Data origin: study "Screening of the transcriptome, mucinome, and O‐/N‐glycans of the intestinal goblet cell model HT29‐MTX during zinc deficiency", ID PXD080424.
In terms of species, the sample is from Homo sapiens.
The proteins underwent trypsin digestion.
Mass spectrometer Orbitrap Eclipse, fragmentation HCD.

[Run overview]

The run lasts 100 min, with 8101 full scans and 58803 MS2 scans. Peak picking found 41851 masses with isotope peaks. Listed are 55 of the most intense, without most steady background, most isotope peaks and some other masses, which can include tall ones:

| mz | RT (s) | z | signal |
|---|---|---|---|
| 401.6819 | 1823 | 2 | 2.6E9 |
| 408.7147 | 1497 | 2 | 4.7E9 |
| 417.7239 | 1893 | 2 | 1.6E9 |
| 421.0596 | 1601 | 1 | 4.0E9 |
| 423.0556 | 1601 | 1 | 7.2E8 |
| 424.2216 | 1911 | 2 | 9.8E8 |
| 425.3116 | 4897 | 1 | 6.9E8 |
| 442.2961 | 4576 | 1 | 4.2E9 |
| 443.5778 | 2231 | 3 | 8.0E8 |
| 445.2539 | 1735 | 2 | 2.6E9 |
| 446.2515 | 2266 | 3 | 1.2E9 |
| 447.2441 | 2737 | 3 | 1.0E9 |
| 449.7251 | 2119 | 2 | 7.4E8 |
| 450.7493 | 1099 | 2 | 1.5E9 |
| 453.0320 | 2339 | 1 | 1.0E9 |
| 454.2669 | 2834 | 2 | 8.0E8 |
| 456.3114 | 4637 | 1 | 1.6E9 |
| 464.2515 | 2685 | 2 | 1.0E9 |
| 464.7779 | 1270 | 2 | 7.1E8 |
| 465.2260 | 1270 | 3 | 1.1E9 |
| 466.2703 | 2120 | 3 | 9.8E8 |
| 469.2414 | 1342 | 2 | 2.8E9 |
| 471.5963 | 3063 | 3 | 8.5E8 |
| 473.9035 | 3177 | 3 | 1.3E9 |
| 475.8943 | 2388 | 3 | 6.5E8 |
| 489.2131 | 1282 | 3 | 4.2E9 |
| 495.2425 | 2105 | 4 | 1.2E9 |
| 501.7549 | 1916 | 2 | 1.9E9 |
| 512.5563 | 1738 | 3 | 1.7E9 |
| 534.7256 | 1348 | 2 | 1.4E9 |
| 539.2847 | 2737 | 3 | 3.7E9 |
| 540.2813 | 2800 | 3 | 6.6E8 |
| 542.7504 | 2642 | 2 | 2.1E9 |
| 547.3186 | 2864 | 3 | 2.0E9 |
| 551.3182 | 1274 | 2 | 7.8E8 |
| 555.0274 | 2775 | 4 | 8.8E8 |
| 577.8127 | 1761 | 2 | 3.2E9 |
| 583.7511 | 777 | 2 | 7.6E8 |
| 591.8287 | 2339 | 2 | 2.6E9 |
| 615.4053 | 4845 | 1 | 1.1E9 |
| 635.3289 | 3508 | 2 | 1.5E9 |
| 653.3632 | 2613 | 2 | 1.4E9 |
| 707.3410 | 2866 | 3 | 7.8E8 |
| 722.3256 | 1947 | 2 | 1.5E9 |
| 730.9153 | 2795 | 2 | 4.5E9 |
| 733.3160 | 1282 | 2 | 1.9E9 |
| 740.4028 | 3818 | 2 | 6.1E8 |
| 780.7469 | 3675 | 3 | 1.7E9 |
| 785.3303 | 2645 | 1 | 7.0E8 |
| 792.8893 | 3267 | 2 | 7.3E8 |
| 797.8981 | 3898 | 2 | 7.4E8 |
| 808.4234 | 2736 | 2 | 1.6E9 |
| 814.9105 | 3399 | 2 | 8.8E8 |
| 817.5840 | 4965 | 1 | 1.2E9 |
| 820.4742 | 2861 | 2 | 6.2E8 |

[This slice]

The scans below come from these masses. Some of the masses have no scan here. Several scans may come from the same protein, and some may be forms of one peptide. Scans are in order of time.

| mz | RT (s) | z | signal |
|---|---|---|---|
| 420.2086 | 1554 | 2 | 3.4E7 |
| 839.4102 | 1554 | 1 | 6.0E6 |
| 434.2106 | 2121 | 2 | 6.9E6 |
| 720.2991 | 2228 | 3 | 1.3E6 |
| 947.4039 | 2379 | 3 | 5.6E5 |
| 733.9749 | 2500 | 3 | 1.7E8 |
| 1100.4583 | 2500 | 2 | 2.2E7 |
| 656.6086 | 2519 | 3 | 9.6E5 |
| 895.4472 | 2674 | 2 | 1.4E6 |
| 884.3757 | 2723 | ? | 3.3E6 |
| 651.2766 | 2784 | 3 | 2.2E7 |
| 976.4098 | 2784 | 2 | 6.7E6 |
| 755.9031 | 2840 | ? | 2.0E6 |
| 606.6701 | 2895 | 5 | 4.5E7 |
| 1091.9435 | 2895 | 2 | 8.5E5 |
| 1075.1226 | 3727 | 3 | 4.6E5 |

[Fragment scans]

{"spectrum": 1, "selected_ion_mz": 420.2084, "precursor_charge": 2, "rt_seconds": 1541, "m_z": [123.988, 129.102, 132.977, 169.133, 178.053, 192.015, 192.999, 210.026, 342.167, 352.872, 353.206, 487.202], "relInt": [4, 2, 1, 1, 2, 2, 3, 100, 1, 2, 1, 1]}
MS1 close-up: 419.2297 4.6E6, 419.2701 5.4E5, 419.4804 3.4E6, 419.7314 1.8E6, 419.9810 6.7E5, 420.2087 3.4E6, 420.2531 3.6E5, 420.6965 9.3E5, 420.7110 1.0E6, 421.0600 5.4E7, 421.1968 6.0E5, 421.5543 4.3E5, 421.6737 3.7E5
What each peak is:
487.20	y4
342.17	y6++ +PV
129.10	a2
Sequence: GVPVSPM[Oxidation]H (confidence 0.90)
From: Mucin-5AC (MUC5AC, P98088)

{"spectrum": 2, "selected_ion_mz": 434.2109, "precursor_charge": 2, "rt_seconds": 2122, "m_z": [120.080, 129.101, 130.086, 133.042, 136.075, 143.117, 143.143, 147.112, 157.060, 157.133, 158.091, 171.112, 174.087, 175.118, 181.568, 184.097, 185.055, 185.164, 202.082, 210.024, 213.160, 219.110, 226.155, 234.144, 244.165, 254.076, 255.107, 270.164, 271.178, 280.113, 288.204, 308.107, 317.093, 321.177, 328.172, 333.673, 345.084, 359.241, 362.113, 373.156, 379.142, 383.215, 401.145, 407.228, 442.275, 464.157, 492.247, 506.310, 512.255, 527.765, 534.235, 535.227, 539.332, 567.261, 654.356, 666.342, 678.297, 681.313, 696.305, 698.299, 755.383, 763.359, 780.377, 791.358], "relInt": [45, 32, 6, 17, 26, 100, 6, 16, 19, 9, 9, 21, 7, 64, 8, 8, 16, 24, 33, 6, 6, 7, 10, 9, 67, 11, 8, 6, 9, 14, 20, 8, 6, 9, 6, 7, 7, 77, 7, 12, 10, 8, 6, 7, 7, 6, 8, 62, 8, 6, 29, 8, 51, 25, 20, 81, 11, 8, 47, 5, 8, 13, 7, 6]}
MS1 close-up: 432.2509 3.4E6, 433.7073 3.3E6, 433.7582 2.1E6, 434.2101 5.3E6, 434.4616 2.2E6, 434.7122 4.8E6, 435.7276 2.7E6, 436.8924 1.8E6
What each peak is:
175.12	y1 +R
288.20	y2 +I
359.24	y3 +A
506.31	y4 +F
666.34	y5 +C[Carbamidomethyl]
333.67	y5++
780.38	y6 +N
202.08	b2 +SN
362.11	b3 +C[Carbamidomethyl]
158.09	y1-NH3
271.18	y2-NH3
763.36	y6-NH3
185.06	b2-NH3
345.08	b3-NH3
174.09	a2
379.14	internal C[Carbamidomethyl]FA
120.08	immonium F
133.04	immonium C(cam)
Sequence: SNC[Carbamidomethyl]FAIR (confidence 0.99)
From: Integral membrane protein 2B (ITM2B, Q9Y287)

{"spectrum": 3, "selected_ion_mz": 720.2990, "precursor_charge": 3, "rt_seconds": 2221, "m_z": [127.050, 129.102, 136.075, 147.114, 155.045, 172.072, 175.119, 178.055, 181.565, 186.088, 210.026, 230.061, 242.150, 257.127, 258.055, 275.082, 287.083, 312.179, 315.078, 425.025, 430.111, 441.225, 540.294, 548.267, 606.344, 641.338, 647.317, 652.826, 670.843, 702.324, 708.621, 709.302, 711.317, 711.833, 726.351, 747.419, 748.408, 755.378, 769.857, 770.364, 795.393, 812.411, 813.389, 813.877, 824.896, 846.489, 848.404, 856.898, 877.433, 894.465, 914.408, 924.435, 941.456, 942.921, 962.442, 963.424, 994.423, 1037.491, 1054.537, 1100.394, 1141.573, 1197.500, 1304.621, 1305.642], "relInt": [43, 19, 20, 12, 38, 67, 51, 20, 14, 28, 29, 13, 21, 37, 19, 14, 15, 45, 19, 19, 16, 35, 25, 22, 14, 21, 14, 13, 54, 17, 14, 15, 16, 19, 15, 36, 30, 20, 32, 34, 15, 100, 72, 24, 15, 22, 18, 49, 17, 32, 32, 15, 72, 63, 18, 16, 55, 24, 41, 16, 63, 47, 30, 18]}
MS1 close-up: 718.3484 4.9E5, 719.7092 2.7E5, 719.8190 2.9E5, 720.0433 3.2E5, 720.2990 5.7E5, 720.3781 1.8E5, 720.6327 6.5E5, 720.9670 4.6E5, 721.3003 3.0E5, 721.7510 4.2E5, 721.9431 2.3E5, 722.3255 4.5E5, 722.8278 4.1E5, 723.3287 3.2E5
What each peak is:
175.12	y1 +R
312.18	y2 +H
441.23	y3 +E
540.29	y4 +V
641.34	y5 +T
755.38	y6 +N
812.41	y7 +G
941.46	y8 +E
1054.54	y9 +L
1141.57	y10 +S
1304.62	y11 +Y
652.83	y11++
726.35	y12++ +M[Oxidation]
769.86	y13++ +S
856.90	y15++ +SS
914.41	y16++ +D
942.92	y17++ +G
994.42	y18++ +C
172.07	b2 +GN
275.08	b3 +C
795.39	y7-NH3
924.44	y8-NH3
1037.49	y9-NH3
824.90	y15-CH4SO++
155.05	b2-NH3
258.06	b3-NH3
315.08	b4-NH3
430.11	b5-NH3
136.08	immonium Y
770.36	y13++ isotope
Sequence: GNCGDSSSM[Oxidation]YSLEGNTVEHR (confidence 0.99)
From: Mucin-5AC (MUC5AC, P98088)

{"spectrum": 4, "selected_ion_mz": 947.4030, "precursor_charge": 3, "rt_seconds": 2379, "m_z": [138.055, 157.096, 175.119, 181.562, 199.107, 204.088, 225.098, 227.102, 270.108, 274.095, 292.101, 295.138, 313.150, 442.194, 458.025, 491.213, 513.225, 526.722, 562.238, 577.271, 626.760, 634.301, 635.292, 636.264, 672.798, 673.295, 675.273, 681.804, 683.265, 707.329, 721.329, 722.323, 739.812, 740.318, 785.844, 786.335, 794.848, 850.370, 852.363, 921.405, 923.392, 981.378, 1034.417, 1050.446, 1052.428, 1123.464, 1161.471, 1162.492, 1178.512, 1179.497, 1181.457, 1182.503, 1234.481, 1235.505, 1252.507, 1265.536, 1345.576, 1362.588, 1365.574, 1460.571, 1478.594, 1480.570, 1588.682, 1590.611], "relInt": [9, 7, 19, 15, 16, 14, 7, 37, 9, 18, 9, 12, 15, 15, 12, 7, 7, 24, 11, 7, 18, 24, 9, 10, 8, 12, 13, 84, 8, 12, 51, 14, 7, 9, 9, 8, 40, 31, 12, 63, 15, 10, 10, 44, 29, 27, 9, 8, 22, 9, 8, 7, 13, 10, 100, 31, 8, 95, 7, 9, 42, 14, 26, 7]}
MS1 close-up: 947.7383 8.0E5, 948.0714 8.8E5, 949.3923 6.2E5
What each peak is:
175.12	y1 +R
577.27	y4 +SWE
634.30	y5 +G
721.33	y6 +S
850.37	y7 +E
921.41	y8 +A
1050.45	y9 +E
1178.51	y10 +Q
1265.54	y11 +S
1362.59	y12 +P
681.80	y12++
1588.68	y14 +PE
794.85	y14++
442.19	b5
923.39	b9
1052.43	b10 +E
526.72	b10++
1123.46	b11 +A
562.24	b11++
1252.51	b12 +E
626.76	b12++
675.27	b13++ +P
1478.59	b14 +E
739.81	b14++
1161.47	y10-NH3
1345.58	y12-NH3
672.80	y12-H2O++
673.30	y12-NH3++
785.84	y14-H2O++
786.34	y14-NH3++
1034.42	b10-H2O
1234.48	b12-H2O
1235.51	b12-NH3
1460.57	b14-H2O
199.11	internal EP-CO
225.10	internal HS
227.10	internal EP
270.11	internal PGD
295.14	internal PSQ-H2O
313.15	internal PSQ
740.32	b14++ isotope
Sequence: APGDTQHSEEAEPEPSQEAESGSWER (confidence 0.99)
From: Mucin-5AC (MUC5AC, P98088)

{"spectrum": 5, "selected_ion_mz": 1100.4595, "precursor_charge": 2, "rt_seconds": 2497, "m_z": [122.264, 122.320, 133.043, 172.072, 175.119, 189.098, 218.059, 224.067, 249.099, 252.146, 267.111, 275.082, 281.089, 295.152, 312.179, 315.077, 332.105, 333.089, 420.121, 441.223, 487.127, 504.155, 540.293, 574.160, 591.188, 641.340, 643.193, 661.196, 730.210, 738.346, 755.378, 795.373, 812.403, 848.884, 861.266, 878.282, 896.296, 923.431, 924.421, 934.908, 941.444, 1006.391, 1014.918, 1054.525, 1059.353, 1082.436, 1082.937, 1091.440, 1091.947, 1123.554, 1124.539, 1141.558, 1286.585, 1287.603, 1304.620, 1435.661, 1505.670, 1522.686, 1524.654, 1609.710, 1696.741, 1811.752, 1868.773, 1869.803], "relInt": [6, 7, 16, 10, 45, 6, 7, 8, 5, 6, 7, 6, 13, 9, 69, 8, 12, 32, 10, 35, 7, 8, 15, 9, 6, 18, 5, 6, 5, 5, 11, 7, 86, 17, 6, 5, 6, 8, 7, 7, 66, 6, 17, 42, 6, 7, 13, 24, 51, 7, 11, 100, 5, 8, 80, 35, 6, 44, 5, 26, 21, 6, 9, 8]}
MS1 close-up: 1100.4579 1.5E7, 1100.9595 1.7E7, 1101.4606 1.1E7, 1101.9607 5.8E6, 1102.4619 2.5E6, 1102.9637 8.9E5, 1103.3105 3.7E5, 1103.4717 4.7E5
Against scan 3, this peptide measures about 41.03 Da heavier. Recurring here: scan 3's y4, y5, y6, y7, y8, y9, y10 and y11. Moved by the same mass, divided by the ion's charge: that scan's y16++ to 934.91 (y17++ here), y18++ to 1014.92.
What each peak is:
175.12	y1 +R
312.18	y2 +H
441.22	y3 +E
540.29	y4 +V
641.34	y5 +T
755.38	y6 +N
812.40	y7 +G
941.44	y8 +E
1054.53	y9 +L
1141.56	y10 +S
1304.62	y11 +Y
1435.66	y12 +M
1522.69	y13 +S
1609.71	y14 +S
1696.74	y15 +S
848.88	y15++
1811.75	y16 +D
1868.77	y17 +G
934.91	y17++
1014.92	y18++ +C[Carbamidomethyl]
172.07	b2 +GN
332.11	b3 +C[Carbamidomethyl]
504.16	b5 +GD
591.19	b6 +S
896.30	b9 +SSM
1059.35	b10 +Y
295.15	y2-NH3
738.35	y6-NH3
795.37	y7-NH3
923.43	y8-H2O
924.42	y8-NH3
1123.55	y10-H2O
1124.54	y10-NH3
1287.60	y11-NH3
1505.67	y13-NH3
1006.39	y18-NH3++
315.08	b3-NH3
487.13	b5-NH3
574.16	b6-NH3
661.20	b7-NH3
878.28	b9-H2O
1091.44	precursor-H2O++
1091.95	precursor-NH3++
218.06	internal C[Carbamidomethyl]G
249.10	internal EH-H2O
267.11	internal EH
275.08	internal NC[Carbamidomethyl]
333.09	internal C[Carbamidomethyl]GD
420.12	internal C[Carbamidomethyl]GDS
133.04	immonium C(cam)
Sequence: GNC[Carbamidomethyl]GDSSSMYSLEGNTVEHR (confidence 0.99)
From: Mucin-5AC (MUC5AC, P98088)

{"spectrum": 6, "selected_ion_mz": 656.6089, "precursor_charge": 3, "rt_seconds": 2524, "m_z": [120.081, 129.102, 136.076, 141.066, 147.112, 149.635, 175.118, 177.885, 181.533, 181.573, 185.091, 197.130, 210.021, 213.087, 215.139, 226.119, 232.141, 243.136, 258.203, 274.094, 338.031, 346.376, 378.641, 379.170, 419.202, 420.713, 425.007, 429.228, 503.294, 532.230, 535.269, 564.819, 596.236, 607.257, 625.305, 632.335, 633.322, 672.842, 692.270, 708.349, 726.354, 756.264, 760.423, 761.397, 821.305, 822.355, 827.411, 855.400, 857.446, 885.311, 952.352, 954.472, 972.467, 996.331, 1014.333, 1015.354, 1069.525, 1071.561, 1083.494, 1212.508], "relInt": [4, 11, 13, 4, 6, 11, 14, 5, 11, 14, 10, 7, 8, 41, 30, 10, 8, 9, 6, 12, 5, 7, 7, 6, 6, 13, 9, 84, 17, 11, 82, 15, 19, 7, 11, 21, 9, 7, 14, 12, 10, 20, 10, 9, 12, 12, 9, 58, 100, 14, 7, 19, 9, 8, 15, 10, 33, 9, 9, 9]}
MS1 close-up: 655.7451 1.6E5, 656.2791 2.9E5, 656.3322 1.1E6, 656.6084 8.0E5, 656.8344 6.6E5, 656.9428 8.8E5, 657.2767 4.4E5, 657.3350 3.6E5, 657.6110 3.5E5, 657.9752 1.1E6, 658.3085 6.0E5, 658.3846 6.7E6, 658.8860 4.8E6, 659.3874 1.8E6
What each peak is:
175.12	y1 +R
232.14	y2 +G
379.17	y3 +M[Oxidation]
596.24	y5 +GC[Carbamidomethyl]
756.26	y6 +C[Carbamidomethyl]
885.31	y7 +E
1014.33	y8 +E
625.31	b5
726.35	b6 +T
855.40	b7 +E
954.47	b8 +V
1083.49	b9 +E
532.23	y5-CH4SO
821.31	y7-CH4SO
996.33	y8-H2O
708.35	b6-H2O
419.20	b7-H2O++
120.08	immonium F
136.08	immonium Y
Sequence: RAFSYTEVEEC[Carbamidomethyl]GC[Carbamidomethyl]M[Oxidation]GR (confidence 0.99)
From: Mucin-5AC (MUC5AC, P98088)

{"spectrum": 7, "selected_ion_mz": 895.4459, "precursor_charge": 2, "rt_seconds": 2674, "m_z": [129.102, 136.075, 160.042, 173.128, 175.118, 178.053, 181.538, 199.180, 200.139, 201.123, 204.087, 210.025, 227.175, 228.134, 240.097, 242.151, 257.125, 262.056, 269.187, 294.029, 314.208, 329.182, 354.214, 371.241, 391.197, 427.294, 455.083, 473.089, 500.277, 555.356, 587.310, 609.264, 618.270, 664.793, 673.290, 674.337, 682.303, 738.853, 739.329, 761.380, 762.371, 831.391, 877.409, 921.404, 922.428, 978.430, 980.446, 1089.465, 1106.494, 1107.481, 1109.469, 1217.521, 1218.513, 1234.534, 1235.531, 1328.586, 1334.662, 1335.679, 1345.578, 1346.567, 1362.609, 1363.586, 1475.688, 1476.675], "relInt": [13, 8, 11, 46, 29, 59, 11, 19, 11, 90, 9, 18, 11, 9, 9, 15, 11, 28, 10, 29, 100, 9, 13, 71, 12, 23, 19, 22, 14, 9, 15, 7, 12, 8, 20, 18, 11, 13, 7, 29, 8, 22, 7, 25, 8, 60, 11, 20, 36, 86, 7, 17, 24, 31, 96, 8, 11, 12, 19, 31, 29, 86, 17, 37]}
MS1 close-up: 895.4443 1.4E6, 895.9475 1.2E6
What each peak is:
175.12	y1 +R
371.24	y3 +PV
500.28	y4 +E
587.31	y5 +S
674.34	y6 +S
761.38	y7 +S
921.40	y8 +C[Carbamidomethyl]
978.43	y9 +G
1106.49	y10 +Q
1235.53	y11 +Q[Deamidated]
618.27	y11++
1363.59	y12 +Q
682.30	y12++
1476.68	y13 +I
738.85	y13++
201.12	b2 +SL
314.21	b3 +I
427.29	b4 +I
555.36	b5 +Q
354.21	y3-NH3
1089.47	y10-NH3
1217.52	y11-H2O
1218.51	y11-NH3
609.26	y11-H2O++
1345.58	y12-H2O
1346.57	y12-NH3
673.29	y12-H2O++
173.13	a2
199.18	internal LI-CO
227.18	internal LI
242.15	internal IQ
Sequence: SLIIQQ[Deamidated]QGC[Carbamidomethyl]SSSEPVR (confidence 0.55); else SLIIQQQ[Deamidated]GC[Carbamidomethyl]SSSEPVR (confidence 0.45)
These differ only in where the modification sits.
From: Mucin-5AC (MUC5AC, P98088)

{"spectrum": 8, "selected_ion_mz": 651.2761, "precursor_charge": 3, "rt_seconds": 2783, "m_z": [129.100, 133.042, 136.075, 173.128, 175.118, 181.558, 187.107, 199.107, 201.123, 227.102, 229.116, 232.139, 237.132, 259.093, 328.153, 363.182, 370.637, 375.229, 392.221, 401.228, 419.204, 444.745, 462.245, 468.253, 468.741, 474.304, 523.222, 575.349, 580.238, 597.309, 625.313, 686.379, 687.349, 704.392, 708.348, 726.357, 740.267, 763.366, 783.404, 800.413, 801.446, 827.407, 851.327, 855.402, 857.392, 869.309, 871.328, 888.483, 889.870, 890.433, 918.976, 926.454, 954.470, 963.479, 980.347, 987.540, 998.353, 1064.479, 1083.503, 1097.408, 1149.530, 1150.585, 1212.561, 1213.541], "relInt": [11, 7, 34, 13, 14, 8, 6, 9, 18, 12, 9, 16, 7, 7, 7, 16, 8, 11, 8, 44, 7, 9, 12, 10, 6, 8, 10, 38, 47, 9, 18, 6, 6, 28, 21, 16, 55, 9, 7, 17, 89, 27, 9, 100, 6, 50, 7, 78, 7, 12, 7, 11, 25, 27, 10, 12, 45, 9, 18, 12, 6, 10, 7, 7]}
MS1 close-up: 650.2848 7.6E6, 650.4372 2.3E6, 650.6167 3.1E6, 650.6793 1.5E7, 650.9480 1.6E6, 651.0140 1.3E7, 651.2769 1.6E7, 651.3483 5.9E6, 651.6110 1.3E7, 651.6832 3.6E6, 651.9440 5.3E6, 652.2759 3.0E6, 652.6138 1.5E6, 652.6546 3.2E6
Compared with scan 6, this peptide measures about 16.00 Da lighter. Shared peaks include that scan's b5, b6, b7, b8, b9, y1 and y2. Shifted by that mass: scan 6's y5 to 580.24, y6 to 740.27, y7 to 869.31, y8 to 998.35.
What each peak is:
175.12	y1 +R
232.14	y2 +G
363.18	y3 +M
523.22	y4 +C[Carbamidomethyl]
580.24	y5 +G
740.27	y6 +C[Carbamidomethyl]
370.64	y6++
869.31	y7 +E
998.35	y8 +E
1097.41	y9 +V
462.25	b4
625.31	b5 +Y
726.36	b6 +T
855.40	b7 +E
954.47	b8 +V
1083.50	b9 +E
1212.56	b10 +E
980.35	y8-H2O
708.35	b6-H2O
419.20	b7-H2O++
468.74	b8-H2O++
827.41	a7
259.09	internal EE
133.04	immonium C(cam)
136.08	immonium Y
Sequence: RAFSYTEVEEC[Carbamidomethyl]GC[Carbamidomethyl]MGR (confidence 0.99)
From: Mucin-5AC (MUC5AC, P98088)

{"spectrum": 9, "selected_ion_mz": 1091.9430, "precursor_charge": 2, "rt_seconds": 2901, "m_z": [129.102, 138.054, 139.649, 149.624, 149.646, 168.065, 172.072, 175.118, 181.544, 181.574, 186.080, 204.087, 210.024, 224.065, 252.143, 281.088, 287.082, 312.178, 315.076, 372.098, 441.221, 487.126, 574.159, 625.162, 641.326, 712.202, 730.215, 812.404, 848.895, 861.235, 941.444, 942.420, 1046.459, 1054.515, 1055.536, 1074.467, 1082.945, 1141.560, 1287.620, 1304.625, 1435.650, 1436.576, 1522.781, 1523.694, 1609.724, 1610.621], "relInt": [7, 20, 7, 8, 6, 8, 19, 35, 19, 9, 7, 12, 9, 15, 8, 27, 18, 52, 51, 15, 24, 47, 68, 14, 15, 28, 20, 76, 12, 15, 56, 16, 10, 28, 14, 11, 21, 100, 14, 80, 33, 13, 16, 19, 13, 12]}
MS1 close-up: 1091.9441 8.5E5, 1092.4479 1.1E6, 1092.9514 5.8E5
Against scan 5, this peptide measures about 17.03 Da lighter. Recurring here: scan 5's y7, y8, y9, y10, y11, y12, y14 and y15++. Shifted by that mass: that scan's b3 to 315.08, b5 to 487.13, b6 to 574.16.
What each peak is:
175.12	y1 +R
312.18	y2 +H
441.22	y3 +E
641.33	y5 +TV
812.40	y7 +GN
941.44	y8 +E
1054.52	y9 +L
1141.56	y10 +S
1304.63	y11 +Y
1435.65	y12 +M
1609.72	y14 +SS
848.90	y15++ +S
315.08	b3 +GN[Ammonia-loss]C[Carbamidomethyl]
372.10	b4 +G
487.13	b5 +D
574.16	b6 +S
730.22	b8-H2O
861.24	b9-H2O
287.08	a3
1082.95	precursor-H2O++
172.07	internal GN
Sequence: GN[Ammonia-loss]C[Carbamidomethyl]GDSSSMYSLEGNTVEHR (confidence 0.70)
From: Mucin-5AC (MUC5AC, P98088), if the peptide is right

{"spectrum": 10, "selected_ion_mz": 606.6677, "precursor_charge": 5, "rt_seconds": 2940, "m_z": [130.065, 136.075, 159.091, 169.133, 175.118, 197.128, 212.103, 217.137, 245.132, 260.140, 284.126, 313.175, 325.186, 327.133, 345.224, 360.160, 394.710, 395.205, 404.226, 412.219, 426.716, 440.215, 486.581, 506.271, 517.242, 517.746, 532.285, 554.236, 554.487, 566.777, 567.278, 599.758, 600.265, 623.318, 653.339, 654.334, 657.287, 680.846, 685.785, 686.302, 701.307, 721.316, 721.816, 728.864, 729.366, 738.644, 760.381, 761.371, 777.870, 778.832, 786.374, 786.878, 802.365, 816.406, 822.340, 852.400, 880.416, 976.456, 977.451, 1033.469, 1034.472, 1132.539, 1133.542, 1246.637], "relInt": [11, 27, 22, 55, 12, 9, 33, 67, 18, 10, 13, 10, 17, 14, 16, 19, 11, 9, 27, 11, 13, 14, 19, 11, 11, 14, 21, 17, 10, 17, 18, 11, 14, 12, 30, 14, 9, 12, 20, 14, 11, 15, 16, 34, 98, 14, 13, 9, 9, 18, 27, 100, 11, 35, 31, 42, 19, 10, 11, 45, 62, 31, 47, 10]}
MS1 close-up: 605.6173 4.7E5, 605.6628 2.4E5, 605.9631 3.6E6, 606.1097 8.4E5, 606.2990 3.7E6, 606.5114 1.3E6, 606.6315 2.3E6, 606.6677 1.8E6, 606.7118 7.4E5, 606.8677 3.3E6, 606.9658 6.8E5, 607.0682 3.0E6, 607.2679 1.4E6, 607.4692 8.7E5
What each peak is:
701.31	y5
802.37	y6 +T
599.76	y9++ +HC[Carbamidomethyl]V
685.79	y11++ +GN[Deamidated]
822.34	y14++ +SDA
738.64	y19+++
506.27	b5
653.34	b6 +F
816.41	b7 +Y
136.08	immonium Y
159.09	immonium W
600.27	y9++ isotope
Sequence: SPAHLFYPGETWSDAGN[Deamidated]HC[Carbamidomethyl]VTHQC[Carbamidomethyl]EK (confidence 0.85)
From: Mucin-5AC (MUC5AC, P98088)

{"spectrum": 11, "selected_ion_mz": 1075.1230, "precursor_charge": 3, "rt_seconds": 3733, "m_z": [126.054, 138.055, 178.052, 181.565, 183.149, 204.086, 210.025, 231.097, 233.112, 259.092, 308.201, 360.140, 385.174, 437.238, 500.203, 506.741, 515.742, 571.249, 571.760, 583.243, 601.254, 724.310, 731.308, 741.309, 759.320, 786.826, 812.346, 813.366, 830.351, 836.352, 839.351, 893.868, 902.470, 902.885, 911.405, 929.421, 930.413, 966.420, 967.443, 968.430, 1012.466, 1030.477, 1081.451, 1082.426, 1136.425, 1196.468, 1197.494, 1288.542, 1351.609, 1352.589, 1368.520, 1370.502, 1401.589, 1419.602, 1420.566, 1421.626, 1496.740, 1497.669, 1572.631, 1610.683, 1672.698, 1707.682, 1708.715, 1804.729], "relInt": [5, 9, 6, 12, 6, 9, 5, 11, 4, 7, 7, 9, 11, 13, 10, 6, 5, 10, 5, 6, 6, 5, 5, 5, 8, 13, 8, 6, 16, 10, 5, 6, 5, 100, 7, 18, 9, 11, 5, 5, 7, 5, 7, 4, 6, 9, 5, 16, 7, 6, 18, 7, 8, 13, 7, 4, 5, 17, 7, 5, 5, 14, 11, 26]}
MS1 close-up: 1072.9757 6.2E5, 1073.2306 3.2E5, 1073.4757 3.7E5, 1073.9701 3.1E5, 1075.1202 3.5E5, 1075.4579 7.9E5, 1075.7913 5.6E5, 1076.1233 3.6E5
What each peak is:
233.11	y2 +VD
966.42	y8
1081.45	y9 +D
1196.47	y10 +D
1368.52	y12 +GD
1707.68	y15 +PLE
1804.73	y16 +P
902.89	y16++
1197.49	y21++
385.17	b4
500.20	b5 +D
601.25	b6 +T
759.32	b8 +SA
830.35	b9 +A
929.42	b10 +V
1030.48	b11 +T
1288.54	b13 +EE
1419.60	b14 +M
893.87	y16-H2O++
583.24	b6-H2O
741.31	b8-H2O
812.35	b9-H2O
911.41	b10-H2O
1012.47	b11-H2O
1401.59	b14-H2O
231.10	internal TE
259.09	internal EE
360.14	internal TEE
437.24	internal PPLE
Sequence: PTADDTSAAVTEEMPPLEGDDDTSRMEEVD (confidence 0.99)
From: Heat shock protein HSP 90-alpha (HSP90AA1, P07900)

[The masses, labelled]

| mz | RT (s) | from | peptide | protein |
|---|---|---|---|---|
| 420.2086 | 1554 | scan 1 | GVPVSPM[Oxidation]H | MUC5AC |
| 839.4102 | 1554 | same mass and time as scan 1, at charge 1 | GVPVSPM[Oxidation]H | MUC5AC |
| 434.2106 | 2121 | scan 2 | SNC[Carbamidomethyl]FAIR | ITM2B |
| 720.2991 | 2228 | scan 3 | GNCGDSSSM[Oxidation]YSLEGNTVEHR | MUC5AC |
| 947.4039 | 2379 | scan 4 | APGDTQHSEEAEPEPSQEAESGSWER | MUC5AC |
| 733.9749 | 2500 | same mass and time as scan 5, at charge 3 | GNC[Carbamidomethyl]GDSSSMYSLEGNTVEHR | MUC5AC |
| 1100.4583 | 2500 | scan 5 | GNC[Carbamidomethyl]GDSSSMYSLEGNTVEHR | MUC5AC |
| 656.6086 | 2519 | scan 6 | RAFSYTEVEEC[Carbamidomethyl]GC[Carbamidomethyl]M[Oxidation]GR | MUC5AC |
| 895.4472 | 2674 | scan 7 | SLIIQQ[Deamidated]QGC[Carbamidomethyl]SSSEPVR (site uncertain) | MUC5AC |
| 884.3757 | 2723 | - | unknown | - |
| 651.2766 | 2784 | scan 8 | RAFSYTEVEEC[Carbamidomethyl]GC[Carbamidomethyl]MGR | MUC5AC |
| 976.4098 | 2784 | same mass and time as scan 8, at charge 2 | RAFSYTEVEEC[Carbamidomethyl]GC[Carbamidomethyl]MGR | MUC5AC |
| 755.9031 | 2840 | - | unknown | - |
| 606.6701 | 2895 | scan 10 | SPAHLFYPGETWSDAGN[Deamidated]HC[Carbamidomethyl]VTHQC[Carbamidomethyl]EK | MUC5AC |
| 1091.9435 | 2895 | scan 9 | GN[Ammonia-loss]C[Carbamidomethyl]GDSSSMYSLEGNTVEHR (uncertain) | MUC5AC, if the peptide is right |
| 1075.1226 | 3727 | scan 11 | PTADDTSAAVTEEMPPLEGDDDTSRMEEVD | HSP90AA1 |

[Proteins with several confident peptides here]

- Scans 1, 3, 4, 5, 6, 7, 8 and 10: 6 peptides of Mucin-5AC (MUC5AC, P98088). These scans cover residues 5459-5484, 5538-5553, 5559-5578, 5602-5617 and 5621-5654 of its 5654 residues. Scan 9 may belong here too.